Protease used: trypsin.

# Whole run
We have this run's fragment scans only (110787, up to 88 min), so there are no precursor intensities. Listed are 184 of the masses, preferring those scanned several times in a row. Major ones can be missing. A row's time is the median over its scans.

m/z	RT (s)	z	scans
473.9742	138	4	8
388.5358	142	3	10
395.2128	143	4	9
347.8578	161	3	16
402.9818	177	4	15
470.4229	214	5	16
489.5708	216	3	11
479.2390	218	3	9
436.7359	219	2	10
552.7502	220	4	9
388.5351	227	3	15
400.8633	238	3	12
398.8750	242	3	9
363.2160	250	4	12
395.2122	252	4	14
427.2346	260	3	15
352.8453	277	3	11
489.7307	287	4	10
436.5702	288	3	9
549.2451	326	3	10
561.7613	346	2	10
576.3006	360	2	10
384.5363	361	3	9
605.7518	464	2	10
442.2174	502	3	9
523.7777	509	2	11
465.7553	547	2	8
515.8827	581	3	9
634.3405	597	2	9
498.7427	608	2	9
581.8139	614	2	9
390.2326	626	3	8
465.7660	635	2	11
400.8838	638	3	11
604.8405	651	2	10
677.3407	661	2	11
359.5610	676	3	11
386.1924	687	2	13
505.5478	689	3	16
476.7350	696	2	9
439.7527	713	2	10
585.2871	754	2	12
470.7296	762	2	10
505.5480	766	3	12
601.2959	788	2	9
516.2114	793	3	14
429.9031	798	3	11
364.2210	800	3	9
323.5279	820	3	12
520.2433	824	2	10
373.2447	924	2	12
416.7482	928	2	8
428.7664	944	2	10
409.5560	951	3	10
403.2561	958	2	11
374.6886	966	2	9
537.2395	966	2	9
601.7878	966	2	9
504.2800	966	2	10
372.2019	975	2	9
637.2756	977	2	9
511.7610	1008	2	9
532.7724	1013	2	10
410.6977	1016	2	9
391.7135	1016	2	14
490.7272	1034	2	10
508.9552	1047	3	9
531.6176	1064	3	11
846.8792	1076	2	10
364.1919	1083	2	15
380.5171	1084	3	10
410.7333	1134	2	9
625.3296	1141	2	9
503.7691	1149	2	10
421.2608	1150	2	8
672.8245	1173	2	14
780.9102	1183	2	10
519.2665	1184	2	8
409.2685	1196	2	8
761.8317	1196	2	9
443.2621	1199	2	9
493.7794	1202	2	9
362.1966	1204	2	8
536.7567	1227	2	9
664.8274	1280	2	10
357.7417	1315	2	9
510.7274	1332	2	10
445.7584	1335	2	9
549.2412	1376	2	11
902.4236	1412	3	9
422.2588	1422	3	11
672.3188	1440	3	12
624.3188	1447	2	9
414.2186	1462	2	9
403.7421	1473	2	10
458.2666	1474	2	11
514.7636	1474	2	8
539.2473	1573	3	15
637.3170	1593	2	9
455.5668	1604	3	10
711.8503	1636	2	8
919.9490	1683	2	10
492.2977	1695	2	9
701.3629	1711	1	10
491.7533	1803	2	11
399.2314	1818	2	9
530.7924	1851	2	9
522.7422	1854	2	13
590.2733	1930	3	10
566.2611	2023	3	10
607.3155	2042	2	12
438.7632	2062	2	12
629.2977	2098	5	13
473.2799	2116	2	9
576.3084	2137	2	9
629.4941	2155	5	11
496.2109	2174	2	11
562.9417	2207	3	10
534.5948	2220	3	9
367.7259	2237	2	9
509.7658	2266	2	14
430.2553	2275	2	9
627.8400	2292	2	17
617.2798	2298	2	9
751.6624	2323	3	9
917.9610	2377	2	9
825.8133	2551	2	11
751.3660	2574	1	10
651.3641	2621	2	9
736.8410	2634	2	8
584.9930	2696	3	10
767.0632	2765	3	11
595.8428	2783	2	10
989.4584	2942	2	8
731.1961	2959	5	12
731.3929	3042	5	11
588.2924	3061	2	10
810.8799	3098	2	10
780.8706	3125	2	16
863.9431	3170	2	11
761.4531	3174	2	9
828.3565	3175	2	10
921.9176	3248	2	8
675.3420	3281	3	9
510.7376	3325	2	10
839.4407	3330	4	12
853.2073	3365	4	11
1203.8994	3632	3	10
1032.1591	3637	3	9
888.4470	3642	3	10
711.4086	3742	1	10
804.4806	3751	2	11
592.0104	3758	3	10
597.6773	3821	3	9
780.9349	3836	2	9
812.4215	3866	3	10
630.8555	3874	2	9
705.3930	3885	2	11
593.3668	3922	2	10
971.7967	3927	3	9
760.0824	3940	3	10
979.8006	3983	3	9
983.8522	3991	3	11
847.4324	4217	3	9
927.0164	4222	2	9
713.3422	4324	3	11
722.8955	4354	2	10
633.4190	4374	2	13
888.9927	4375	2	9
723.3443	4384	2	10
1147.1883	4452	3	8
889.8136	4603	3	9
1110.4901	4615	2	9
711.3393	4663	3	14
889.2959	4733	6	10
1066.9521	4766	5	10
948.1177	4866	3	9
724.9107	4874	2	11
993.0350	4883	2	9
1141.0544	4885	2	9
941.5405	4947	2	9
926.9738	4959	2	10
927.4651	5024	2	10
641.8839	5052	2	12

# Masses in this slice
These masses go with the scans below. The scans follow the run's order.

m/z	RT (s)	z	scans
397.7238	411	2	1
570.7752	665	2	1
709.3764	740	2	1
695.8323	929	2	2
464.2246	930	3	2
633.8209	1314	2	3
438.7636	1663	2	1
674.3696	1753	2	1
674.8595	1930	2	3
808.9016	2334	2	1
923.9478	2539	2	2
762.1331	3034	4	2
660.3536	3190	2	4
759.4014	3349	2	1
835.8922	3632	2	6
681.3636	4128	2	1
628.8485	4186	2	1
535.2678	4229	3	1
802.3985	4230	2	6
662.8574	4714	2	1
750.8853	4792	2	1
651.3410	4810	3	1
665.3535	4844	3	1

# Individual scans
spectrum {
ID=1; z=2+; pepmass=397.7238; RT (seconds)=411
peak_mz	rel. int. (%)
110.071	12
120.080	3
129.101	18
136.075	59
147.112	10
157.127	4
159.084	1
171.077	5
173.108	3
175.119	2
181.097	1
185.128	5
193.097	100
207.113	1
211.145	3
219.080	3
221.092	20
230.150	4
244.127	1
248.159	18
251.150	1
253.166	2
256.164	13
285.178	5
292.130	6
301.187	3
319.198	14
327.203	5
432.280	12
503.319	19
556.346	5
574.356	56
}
Best hit: GYAALATK
Chance of being right: 0.99
Alternatives: -
Annotation:
193.097: a2
136.075: Y immonium
574.356: y6
221.092: b2
503.319: y5
129.101: y1-H2O
248.159: y2
319.198: y3
256.164: int AAL
432.280: y4
147.112: y1
292.130: b3
185.128: int AL
327.203: int AALA
556.346: y6-H2O
230.150: y2-H2O
301.187: y3-H2O

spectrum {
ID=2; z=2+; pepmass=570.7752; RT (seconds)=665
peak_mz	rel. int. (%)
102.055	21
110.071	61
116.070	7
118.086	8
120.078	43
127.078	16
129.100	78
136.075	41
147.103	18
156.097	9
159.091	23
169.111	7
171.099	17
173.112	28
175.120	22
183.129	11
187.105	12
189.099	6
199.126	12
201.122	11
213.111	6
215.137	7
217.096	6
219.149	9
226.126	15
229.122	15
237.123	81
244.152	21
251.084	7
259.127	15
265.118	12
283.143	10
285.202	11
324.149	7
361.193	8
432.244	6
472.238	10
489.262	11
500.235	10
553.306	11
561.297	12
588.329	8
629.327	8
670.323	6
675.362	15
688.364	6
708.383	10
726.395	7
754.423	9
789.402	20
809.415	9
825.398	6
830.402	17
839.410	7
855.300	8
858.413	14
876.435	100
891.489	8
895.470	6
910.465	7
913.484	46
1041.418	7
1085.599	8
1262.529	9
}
Best hit: TYSNSVQWR
Chance of being right: 0.99
Alternatives: -
Annotation:
876.435: y7
237.123: a2
136.075: Y immonium
159.091: W immonium
175.120: y1
789.402: y6
675.362: y5
858.413: y7-H2O
265.118: b2
489.262: y3
472.238: y3-NH3
588.329: y4
361.193: y2

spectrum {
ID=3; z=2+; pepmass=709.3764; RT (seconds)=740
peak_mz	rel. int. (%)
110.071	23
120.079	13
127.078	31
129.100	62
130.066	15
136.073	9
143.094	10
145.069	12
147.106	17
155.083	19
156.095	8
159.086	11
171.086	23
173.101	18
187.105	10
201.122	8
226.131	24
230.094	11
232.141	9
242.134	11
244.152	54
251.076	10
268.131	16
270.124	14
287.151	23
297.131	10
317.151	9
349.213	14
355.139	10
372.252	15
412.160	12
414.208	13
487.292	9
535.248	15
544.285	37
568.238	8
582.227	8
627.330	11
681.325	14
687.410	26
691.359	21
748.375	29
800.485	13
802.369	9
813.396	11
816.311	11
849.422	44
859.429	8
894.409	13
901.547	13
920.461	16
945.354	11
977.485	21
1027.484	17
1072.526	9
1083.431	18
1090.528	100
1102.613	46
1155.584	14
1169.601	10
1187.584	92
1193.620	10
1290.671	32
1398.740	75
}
Best hit: QWGGSTLTVDKPK selected as M+1
Chance of being right: 0.85
Alternatives: -
Annotation:
1102.613: y11
687.410: y6
287.151: a2
1027.484: b10-H2O
1155.584: b11-H2O
800.485: y7
901.547: y8
412.160: b4-NH3
813.396: b8-H2O
355.139: b3-NH3
297.131: b2-H2O
487.292: y4

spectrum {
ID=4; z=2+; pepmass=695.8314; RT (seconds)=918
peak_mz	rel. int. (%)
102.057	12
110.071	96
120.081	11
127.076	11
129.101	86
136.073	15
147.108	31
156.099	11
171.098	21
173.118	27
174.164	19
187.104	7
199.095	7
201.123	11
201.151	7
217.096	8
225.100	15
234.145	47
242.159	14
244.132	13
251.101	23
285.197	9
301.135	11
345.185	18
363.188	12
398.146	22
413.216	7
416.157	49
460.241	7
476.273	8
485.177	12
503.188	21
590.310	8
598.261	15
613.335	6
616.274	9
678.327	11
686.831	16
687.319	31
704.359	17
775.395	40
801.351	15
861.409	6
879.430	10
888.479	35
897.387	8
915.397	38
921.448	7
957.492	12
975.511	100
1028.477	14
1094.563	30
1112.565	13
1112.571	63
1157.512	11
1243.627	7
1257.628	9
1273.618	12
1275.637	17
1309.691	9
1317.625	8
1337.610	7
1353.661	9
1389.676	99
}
Best hit: DYHSLANNLESK
Chance of being right: 0.99
Alternatives: -
Annotation:
975.511: y9
110.071: H immonium
1112.571: y10
416.157: b3
234.145: y2
775.395: y7
915.397: b8
888.479: y8
1094.563: y10-H2O
251.101: a2
398.146: b3-H2O
503.188: b4
704.359: y6
1275.637: y11
686.831: parent-H2O^2
136.073: Y immonium
225.100: int HS
598.261: b5-H2O
801.351: b7
1028.477: b9
957.492: y9-H2O
102.057: E immonium
363.188: y3
485.177: b4-H2O
201.123: int SL
1257.628: y11-H2O
616.274: b5
897.387: b8-H2O
476.273: y4
590.310: y5
413.216: int LANN

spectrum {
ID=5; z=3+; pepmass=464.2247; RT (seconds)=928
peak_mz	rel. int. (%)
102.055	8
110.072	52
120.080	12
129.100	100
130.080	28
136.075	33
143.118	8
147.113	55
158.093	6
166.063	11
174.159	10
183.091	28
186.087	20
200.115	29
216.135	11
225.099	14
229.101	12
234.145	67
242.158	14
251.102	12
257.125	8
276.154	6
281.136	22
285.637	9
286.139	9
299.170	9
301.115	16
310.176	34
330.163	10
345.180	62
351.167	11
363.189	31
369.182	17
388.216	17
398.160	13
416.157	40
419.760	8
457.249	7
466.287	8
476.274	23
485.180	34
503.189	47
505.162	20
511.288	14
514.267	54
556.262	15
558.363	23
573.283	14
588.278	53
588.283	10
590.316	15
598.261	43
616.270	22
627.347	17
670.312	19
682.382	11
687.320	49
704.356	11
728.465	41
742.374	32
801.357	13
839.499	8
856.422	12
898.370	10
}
The same neutral mass as scan 4, at another charge and at about the same time. Recurring here: scan 4's b4, b5, b7, y2, y3, y4, y5 and y6.
Best hit: DYHSLANNLESK
Chance of being right: 0.99
Alternatives: -
Annotation:
234.145: y2
345.180: y3-H2O
147.113: y1
588.278: a5
110.072: H immonium
687.320: b6
503.189: b4
598.261: b5-H2O
416.157: b3
485.180: b4-H2O
136.075: Y immonium
363.189: y3
476.274: y4
616.270: b5
590.316: y5
573.283: y5-NH3
225.099: int HS
801.357: b7
251.102: a2
704.356: y6
216.135: y2-H2O
898.370: b8-NH3
299.170: int LAN
102.055: E immonium
Probable second peptide in the scan: ANDIGFYK (2+), giving b2 186.087, b3 301.115, y2 310.176, y3 457.249, y4 514.267, y5 627.347, y6 742.374, y7 856.422

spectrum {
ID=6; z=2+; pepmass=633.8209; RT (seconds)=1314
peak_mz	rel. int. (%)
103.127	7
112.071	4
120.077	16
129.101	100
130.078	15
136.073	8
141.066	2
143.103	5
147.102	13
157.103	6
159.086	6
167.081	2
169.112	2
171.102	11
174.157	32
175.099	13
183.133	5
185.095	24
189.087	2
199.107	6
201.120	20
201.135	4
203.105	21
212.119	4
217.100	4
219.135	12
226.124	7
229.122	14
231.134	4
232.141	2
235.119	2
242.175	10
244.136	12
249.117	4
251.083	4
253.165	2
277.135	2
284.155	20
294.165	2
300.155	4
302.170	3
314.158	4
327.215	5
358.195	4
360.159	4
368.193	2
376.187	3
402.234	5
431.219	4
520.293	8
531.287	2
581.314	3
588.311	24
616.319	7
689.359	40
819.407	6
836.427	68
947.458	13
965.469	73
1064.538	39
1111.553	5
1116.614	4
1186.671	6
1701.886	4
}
Best hit: TTVEFTGENLR
Chance of being right: 0.99
Alternatives: -
Annotation:
965.469: y8
836.427: y7
689.359: y6
1064.538: y9
185.095: b2-H2O
588.311: y5
203.105: b2
947.458: y8-H2O
819.407: y7-NH3
431.219: b4
302.170: b3
376.187: int VEF
531.287: y4

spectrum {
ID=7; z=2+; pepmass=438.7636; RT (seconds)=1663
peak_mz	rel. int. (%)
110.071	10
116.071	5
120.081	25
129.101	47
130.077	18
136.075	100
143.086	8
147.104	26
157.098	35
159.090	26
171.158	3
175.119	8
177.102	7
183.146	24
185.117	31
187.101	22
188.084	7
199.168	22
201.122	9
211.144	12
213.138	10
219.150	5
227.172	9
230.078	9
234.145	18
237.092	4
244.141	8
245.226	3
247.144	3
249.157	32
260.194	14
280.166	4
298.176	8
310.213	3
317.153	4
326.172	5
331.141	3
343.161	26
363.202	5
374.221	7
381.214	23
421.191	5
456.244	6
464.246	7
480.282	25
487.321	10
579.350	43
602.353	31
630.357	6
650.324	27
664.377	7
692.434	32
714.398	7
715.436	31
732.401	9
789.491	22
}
Best hit: SPIVVFSK
Chance of being right: 0.99
Alternatives: -
Annotation:
129.101: y1-H2O
579.350: y5
157.098: a2
692.434: y6
120.081: F immonium
480.282: y4
381.214: y3
789.491: y7
234.145: y2
298.176: b3
363.202: y3-H2O
280.166: b3-H2O
310.213: int PIV

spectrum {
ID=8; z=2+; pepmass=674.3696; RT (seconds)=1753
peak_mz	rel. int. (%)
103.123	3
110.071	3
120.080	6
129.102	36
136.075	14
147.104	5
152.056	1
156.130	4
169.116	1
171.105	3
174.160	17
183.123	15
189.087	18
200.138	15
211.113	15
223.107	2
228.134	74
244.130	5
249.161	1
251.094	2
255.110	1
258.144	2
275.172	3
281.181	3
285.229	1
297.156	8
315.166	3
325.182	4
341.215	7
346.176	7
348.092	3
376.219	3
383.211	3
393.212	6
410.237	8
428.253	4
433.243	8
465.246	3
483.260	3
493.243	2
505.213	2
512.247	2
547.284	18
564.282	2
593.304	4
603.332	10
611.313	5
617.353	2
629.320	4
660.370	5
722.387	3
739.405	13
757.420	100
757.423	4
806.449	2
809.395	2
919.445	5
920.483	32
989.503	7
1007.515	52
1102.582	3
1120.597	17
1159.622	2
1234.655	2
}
Best hit: LNISYPINGTQK
Chance of being right: 0.99
Alternatives: -
Annotation:
757.420: y7
228.134: b2
1007.515: y9
129.102: y1-H2O
920.483: y8
547.284: y5
1120.597: y10
200.138: a2
136.075: Y immonium
739.405: y7-H2O
410.237: b4-H2O
297.156: int NIS-H2O
433.243: y4
989.503: y9-H2O
341.215: b3
611.313: int PINGTQ
660.370: y6
428.253: b4
315.166: int NIS
483.260: int PINGT
1102.582: y10-H2O
376.219: y3
275.172: y2
1234.655: y11
258.144: y2-NH3

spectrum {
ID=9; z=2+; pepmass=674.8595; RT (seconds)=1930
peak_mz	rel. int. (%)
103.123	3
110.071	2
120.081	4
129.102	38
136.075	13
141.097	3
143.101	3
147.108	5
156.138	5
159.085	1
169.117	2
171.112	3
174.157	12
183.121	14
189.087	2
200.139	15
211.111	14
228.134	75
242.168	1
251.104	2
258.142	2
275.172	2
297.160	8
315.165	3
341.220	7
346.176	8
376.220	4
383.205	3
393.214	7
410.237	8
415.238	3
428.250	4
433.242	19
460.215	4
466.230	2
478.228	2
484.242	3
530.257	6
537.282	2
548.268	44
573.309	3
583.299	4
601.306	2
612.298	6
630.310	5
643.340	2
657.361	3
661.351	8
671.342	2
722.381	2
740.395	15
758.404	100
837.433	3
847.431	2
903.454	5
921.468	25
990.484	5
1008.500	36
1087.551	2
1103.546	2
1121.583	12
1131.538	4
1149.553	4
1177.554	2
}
Against scan 8, this peptide measures about 0.98 Da heavier. The peaks in common include that scan's b2, b3, b4, y2, y3 and y4. Shifted by that mass: that scan's y5 to 548.268, y6 to 661.351, y7 to 758.404, y8 to 921.468, y9 to 1008.500.
Best hit: LNISYPIN(+0.98)GTQK
Chance of being right: 0.99
Alternatives: -
Annotation:
758.404: y7
228.134: b2
548.268: y5
129.102: y1-H2O
1008.500: y9
921.468: y8
433.242: y4
200.139: a2
740.395: y7-H2O
211.111: b2-NH3
136.075: Y immonium
1121.583: y10
410.237: b4-H2O
661.351: y6
341.220: b3
530.257: y5-H2O
612.298: int PIN(+0.98)GTQ
990.484: y9-H2O
903.454: y8-H2O
376.220: y3
428.250: b4
315.165: int NIS
484.242: int PIN(+0.98)GT
573.309: b5-H2O
251.104: int SY
258.142: y2-NH3
671.342: b6-NH3
643.340: y6-H2O
275.172: y2
478.228: int NISY

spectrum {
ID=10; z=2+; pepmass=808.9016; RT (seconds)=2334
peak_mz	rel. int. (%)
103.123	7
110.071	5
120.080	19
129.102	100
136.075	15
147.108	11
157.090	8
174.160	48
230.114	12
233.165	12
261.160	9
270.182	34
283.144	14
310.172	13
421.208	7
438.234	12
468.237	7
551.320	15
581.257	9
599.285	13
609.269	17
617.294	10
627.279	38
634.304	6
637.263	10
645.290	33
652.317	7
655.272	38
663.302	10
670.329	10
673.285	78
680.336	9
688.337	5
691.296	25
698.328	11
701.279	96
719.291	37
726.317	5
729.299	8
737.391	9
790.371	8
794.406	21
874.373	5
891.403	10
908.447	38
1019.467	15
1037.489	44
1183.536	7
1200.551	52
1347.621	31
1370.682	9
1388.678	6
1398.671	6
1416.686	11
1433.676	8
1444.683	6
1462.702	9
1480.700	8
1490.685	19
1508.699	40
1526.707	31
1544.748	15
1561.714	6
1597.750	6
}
Best hit: GVIFYENGGELQYK
Chance of being right: 0.99
Alternatives: -
Annotation:
129.102: a2
1200.551: y10
1037.489: y9
908.447: y8
270.182: b3
1347.621: y11
794.406: y7
120.080: F immonium
136.075: Y immonium
551.320: y4
310.172: y2
438.234: y3
1183.536: y10-NH3
421.208: y3-NH3

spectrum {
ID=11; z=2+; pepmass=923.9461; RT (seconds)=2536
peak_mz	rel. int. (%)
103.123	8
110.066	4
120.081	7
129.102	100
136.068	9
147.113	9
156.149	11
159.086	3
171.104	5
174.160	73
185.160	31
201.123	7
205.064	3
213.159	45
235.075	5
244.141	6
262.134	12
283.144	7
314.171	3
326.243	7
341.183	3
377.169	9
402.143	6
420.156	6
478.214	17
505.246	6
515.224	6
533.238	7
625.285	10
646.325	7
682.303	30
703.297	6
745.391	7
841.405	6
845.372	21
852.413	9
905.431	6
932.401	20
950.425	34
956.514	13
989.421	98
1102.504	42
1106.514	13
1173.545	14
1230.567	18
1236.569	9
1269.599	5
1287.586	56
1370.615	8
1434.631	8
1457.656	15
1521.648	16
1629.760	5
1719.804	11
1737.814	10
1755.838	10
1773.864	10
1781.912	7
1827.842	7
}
Best hit: VLLSM(+15.99)GGAIGSYGFTDDK
Chance of being right: 0.99
Alternatives: -
Annotation:
129.102: y1-H2O
989.421: y9
1287.586: y13
213.159: b2
1102.504: y10
682.303: y6
845.372: y7
932.401: y8
1230.567: y12
478.214: y4
1521.648: y15
1457.656: y15-CH4SO
1173.545: y11
625.285: y5
377.169: y3
147.113: y1
1434.631: y14
1370.615: y14-CH4SO
745.391: b8
120.081: F immonium
326.243: b3
201.123: int LS
235.075: int SM(+15.99)
205.064: int M(+15.99)G

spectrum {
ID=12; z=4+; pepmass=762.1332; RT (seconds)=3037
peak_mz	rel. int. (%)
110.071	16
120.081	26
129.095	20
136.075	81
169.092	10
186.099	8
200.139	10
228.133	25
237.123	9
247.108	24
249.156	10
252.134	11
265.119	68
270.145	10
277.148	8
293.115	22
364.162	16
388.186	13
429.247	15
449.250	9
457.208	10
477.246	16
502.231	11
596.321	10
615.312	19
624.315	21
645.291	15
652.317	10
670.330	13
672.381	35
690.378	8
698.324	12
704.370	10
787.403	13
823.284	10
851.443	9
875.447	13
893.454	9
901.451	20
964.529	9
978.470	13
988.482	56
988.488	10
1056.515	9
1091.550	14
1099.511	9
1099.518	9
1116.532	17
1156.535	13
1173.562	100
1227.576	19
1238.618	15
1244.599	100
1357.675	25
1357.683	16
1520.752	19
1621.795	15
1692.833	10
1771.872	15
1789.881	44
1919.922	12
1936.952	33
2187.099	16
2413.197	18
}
Best hit: EYLNLPEHIFPATYLAGQSGDQRP(+15.99)QGK
Chance of being right: 0.35
Alternatives: -
Annotation:
1244.599: y12
1173.562: y11
136.075: Y immonium
265.119: a2
988.482: y9
1789.881: y17
1936.952: y18
120.081: F immonium
228.133: int LN
1357.675: b24^2
293.115: b2
624.315: int PEHIF
901.451: y8
1520.752: y14
615.312: b5-H2O
1227.576: y12-NH3
2413.197: y22
1116.532: y10
1357.683: y13
110.071: H immonium
477.246: int LPEH
364.162: int PEH
2187.099: y20
429.247: int IFPA
1771.872: y17-H2O
1238.618: b10-H2O
1621.795: y15
1091.550: b9-H2O
1156.535: y11-NH3
978.470: b8-H2O
388.186: b3-H2O
1919.922: y18-NH3
502.231: b4-H2O
252.134: int PAT-H2O
200.139: int LN-CO
1692.833: y16
270.145: int PAT
1099.511: y10-NH3

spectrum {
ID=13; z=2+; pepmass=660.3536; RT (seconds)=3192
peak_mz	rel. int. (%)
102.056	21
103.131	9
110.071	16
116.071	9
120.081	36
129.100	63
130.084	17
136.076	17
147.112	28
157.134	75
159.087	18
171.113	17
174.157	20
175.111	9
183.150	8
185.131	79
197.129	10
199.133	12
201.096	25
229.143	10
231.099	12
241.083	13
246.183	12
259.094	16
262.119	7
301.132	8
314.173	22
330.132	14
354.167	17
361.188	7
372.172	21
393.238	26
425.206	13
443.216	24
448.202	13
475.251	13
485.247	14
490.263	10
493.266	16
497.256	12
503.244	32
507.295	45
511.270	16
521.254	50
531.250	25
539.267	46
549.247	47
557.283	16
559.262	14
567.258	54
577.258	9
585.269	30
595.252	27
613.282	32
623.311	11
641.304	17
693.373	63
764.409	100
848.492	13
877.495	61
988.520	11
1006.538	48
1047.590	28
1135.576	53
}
Best hit: LAEELAWNFVK
Chance of being right: 0.99
Alternatives: -
Annotation:
764.409: y6
185.131: b2
157.134: a2
693.373: y5
877.495: y7
1135.576: y9
1006.538: y8
507.295: y4
120.081: F immonium
147.112: y1
443.216: b4
314.173: b3
102.056: E immonium
130.084: y1-NH3
259.094: int EE
330.132: int AEE
425.206: b4-H2O
241.083: int EE-H2O
448.202: int WNF
246.183: y2
231.099: int EE-CO
988.520: y8-H2O
490.263: y4-NH3
301.132: int WN
262.119: int NF
361.188: int NFV

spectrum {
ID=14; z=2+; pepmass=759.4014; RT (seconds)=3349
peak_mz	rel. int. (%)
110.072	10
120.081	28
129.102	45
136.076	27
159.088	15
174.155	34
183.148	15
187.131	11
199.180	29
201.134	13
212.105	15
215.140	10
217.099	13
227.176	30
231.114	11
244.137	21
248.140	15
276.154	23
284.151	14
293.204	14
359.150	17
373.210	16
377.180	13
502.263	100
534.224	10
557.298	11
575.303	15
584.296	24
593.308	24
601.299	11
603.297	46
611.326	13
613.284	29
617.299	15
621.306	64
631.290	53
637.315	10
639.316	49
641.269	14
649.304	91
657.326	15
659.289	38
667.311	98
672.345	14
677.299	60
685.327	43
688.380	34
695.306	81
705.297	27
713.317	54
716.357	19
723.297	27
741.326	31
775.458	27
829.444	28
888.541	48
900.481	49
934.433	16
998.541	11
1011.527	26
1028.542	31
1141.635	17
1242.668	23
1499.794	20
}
Best hit: QFTLQALVDPETR
Chance of being right: 0.99
Alternatives: -
Annotation:
502.263: y4
900.481: y8
1028.542: y9
120.081: F immonium
829.444: y7
1011.527: y9-NH3
1242.668: y11
716.357: y6
1141.635: y10
248.140: a2
617.299: y5
672.345: b6-NH3
377.180: b3
601.299: b5-NH3
998.541: b9-H2O

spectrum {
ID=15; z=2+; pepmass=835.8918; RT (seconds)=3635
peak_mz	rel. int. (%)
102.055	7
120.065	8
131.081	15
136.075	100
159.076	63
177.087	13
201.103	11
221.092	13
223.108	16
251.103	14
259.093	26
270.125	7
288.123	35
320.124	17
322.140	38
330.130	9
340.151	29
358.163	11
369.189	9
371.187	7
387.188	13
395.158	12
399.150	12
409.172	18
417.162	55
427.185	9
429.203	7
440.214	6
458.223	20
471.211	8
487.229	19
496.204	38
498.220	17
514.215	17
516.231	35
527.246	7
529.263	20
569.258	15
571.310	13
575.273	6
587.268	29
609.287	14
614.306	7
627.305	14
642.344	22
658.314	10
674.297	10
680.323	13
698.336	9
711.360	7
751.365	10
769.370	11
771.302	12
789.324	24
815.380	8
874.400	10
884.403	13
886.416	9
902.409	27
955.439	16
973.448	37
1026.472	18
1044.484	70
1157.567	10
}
Best hit: SAEEVASDIAALSSYGT
Chance of being right: 0.99
Alternatives: -
Annotation:
136.075: Y immonium
1044.484: b11
159.076: b2
417.162: b4
322.140: y3-H2O
496.204: y5-H2O
973.448: b10
516.231: b5
288.123: b3
587.268: b6
340.151: y3
902.409: b9
259.093: int EE
789.324: b8
409.172: y4-H2O
1026.472: b11-H2O
498.220: b5-H2O
514.215: y5
223.108: int SY-CO
955.439: b10-H2O
569.258: b6-H2O
131.081: a2
251.103: int SY
627.305: y6
609.287: y6-H2O
884.403: b9-H2O
177.087: y2
221.092: int YG
387.188: int EVAS
680.323: y7-H2O
399.150: b4-H2O
395.158: int SSYG
358.163: int EEV
769.370: y8
1157.567: b12
751.365: y8-H2O
674.297: b7
698.336: y7
427.185: y4
330.130: int AEE
120.065: y1
102.055: y1-H2O

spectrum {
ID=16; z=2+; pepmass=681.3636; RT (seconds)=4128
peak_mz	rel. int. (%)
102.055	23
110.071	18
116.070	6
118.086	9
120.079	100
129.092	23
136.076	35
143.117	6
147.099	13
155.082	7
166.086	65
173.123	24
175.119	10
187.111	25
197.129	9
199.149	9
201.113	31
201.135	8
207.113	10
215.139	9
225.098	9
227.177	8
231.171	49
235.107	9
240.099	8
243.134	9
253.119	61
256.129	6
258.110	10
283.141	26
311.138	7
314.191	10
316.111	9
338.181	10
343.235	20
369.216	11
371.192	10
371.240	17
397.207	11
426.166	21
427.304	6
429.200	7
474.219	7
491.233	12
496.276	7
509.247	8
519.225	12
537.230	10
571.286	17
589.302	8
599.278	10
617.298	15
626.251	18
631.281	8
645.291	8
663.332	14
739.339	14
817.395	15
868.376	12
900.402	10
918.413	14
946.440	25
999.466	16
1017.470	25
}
Best hit: no confident match

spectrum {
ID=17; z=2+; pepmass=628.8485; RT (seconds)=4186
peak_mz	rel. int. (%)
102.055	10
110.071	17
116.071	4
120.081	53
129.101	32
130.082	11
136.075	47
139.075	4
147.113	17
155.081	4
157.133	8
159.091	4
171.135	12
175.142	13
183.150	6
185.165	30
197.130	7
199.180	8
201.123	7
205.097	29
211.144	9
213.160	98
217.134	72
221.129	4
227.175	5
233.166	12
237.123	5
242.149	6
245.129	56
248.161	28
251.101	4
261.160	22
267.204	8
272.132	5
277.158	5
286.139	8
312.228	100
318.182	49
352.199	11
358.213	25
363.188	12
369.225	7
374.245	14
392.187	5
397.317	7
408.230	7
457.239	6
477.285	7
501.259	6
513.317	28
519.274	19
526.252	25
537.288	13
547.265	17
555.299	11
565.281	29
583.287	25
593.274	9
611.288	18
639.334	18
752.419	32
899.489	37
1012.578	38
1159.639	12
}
Best hit: PFLFLIYDTK
Chance of being right: 0.99
Alternatives: -
Annotation:
217.134: a2
245.129: b2
120.081: F immonium
136.075: Y immonium
1012.578: y8
899.489: y7
129.101: y1-H2O
752.419: y6
248.161: y2
358.213: b3
526.252: y4
639.334: y5
147.113: y1
374.245: int LFL
363.188: y3
1159.639: y9
408.230: int FLF

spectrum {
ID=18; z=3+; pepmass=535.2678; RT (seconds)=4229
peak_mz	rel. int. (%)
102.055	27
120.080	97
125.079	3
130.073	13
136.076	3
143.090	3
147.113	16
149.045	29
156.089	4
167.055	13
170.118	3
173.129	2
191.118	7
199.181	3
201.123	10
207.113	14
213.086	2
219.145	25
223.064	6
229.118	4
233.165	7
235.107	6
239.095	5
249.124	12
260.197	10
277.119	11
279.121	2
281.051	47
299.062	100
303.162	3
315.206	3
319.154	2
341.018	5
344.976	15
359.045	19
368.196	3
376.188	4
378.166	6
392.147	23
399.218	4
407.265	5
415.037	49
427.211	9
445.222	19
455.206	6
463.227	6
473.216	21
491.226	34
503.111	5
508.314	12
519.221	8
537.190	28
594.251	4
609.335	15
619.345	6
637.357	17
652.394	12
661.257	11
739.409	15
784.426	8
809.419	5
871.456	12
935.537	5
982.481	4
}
Best hit: VFEDLESFETFIK
Chance of being right: 0.99
Alternatives: -
Annotation:
120.080: F immonium
102.055: E immonium
392.147: int FED
637.357: y5
147.113: y1
508.314: y4
871.456: y7
260.197: y2
784.426: y6
619.345: y5-H2O
378.166: int FET
407.265: y3
982.481: y8-H2O
376.188: b3

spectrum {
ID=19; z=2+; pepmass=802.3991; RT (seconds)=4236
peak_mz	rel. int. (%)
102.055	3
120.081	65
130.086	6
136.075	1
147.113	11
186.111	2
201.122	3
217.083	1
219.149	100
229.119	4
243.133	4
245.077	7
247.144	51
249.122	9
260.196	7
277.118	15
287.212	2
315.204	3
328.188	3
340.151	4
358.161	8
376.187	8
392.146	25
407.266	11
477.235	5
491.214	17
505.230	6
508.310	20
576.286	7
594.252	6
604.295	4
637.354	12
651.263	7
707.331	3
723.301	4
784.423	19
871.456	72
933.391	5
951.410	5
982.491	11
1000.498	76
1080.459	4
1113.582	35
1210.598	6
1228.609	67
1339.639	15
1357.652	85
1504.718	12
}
Same neutral mass as scan 18, in a different charge state and at about the same time. Recurring here: that scan's b3, y1, y2, y3, y4, y5, y6 and y7.
Best hit: VFEDLESFETFIK
Chance of being right: 0.99
Alternatives: -
Annotation:
219.149: a2
1357.652: y11
1000.498: y8
871.456: y7
1228.609: y10
120.081: F immonium
247.144: b2
1113.582: y9
392.146: int FED
508.310: y4
784.423: y6
491.214: b4
277.118: int FE
1339.639: y11-H2O
1504.718: y12
637.354: y5
982.491: y8-H2O
147.113: y1
407.266: y3
249.122: int TF
376.187: b3
358.161: int EDL
245.077: int ED
260.196: y2
1210.598: y10-H2O
505.230: int FEDL
130.086: y1-NH3
477.235: int LESF
229.119: int DL
604.295: b5
243.133: int LE
340.151: int EDL-H2O
201.122: int DL-CO
102.055: E immonium
217.083: int ES

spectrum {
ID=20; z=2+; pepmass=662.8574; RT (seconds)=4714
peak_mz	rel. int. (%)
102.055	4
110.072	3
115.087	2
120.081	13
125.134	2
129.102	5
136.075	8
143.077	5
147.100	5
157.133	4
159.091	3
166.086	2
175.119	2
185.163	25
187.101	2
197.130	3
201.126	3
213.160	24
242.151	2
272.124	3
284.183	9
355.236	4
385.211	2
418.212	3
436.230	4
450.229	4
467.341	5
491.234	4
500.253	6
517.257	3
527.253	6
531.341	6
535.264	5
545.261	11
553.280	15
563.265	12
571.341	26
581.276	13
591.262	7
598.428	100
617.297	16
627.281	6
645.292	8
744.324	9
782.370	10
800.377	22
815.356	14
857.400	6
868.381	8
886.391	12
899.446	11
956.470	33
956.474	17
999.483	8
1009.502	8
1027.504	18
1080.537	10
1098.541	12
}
Best hit: not identified

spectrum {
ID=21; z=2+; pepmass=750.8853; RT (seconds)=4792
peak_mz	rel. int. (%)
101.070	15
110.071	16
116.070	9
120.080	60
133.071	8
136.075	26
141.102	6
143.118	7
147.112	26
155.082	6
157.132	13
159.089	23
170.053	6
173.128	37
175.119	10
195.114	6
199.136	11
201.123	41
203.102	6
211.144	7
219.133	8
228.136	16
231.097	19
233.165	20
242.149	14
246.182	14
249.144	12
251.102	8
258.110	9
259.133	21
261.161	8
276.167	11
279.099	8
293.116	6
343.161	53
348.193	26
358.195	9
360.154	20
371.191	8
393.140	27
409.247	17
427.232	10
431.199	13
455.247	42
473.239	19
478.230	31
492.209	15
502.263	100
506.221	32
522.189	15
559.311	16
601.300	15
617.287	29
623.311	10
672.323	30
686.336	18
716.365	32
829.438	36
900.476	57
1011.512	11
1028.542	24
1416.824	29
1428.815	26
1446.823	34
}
Compared with scan 14, the neutral mass is about 17.03 Da lighter. Shared peaks include that scan's y4, y5, y6, y7, y8 and y9. Shifted by that mass: that scan's b3 to 360.154.
Best hit: (-17.03)-QFTLQALVDPETR
Chance of being right: 0.99
Alternatives: -
Annotation:
502.263: y4
120.080: F immonium
900.476: y8
829.438: y7
716.365: y6
617.287: y5
1028.542: y9
360.154: b3
473.239: b4
601.300: b5
101.070: Q immonium
276.167: y2
1011.512: y9-NH3
175.119: y1

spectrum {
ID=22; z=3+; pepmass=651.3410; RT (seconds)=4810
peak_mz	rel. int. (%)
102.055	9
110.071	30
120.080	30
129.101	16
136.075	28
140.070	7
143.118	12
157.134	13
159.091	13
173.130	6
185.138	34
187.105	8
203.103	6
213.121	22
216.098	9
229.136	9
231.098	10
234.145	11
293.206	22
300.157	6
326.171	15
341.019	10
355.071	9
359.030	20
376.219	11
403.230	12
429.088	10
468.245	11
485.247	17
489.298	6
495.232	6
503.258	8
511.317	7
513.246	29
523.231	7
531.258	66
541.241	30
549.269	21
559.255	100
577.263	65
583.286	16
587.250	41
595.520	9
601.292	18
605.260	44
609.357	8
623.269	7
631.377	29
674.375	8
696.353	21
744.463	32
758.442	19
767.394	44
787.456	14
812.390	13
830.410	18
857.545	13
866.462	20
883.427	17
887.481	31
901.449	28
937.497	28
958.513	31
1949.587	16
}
Best hit: QPYLVNDAIAVAIDYASK selected as M+1
Chance of being right: 0.90
Alternatives: -
Annotation:
767.394: y7
901.449: b8
937.497: y9
136.075: Y immonium
696.353: y6
866.462: y8
830.410: b7
883.427: b8-H2O
129.101: y1-H2O
812.390: b7-H2O
234.145: y2
468.245: y4

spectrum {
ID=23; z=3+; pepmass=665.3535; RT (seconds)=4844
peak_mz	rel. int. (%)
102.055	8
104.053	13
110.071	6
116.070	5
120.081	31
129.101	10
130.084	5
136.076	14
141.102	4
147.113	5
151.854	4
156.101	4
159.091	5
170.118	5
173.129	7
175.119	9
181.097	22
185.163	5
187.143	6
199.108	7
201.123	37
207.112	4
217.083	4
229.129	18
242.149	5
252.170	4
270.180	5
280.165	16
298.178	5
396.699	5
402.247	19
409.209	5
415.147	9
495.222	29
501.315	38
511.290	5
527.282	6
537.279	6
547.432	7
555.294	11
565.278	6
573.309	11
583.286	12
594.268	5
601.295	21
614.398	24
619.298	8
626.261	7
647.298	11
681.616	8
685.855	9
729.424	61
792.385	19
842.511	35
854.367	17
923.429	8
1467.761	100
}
Best hit: DIPTVPPANDMLDIVLNR selected as M+1
Chance of being right: 0.90
Alternatives: -
Annotation:
1467.761: y13
729.424: y6
501.315: y4
201.123: a2
842.511: y7
495.222: int PPAND
614.398: y5
181.097: int PT-H2O
402.247: y3
104.053: M immonium
685.855: y12^2
175.119: y1
199.108: int PT
626.261: int PPANDM
298.178: a3
409.209: b4-H2O

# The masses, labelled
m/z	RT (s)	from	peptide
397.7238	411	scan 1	GYAALATK
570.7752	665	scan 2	TYSNSVQWR
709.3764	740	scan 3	QWGGSTLTVDKPK selected as M+1
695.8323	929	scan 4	DYHSLANNLESK
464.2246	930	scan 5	DYHSLANNLESK
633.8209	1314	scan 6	TTVEFTGENLR
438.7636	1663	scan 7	SPIVVFSK
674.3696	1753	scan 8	LNISYPINGTQK
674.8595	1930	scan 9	LNISYPIN(+0.98)GTQK
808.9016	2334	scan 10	GVIFYENGGELQYK
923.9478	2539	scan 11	VLLSM(+15.99)GGAIGSYGFTDDK
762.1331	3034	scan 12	EYLNLPEHIFPATYLAGQSGDQRP(+15.99)QGK (only a guess)
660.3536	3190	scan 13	LAEELAWNFVK
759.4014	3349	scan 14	QFTLQALVDPETR
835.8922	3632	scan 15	SAEEVASDIAALSSYGT
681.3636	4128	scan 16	unlabelled
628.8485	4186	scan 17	PFLFLIYDTK
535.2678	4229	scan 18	VFEDLESFETFIK
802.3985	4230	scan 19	VFEDLESFETFIK
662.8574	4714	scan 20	unlabelled
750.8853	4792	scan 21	(-17.03)-QFTLQALVDPETR
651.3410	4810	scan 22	QPYLVNDAIAVAIDYASK selected as M+1
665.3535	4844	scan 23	DIPTVPPANDMLDIVLNR selected as M+1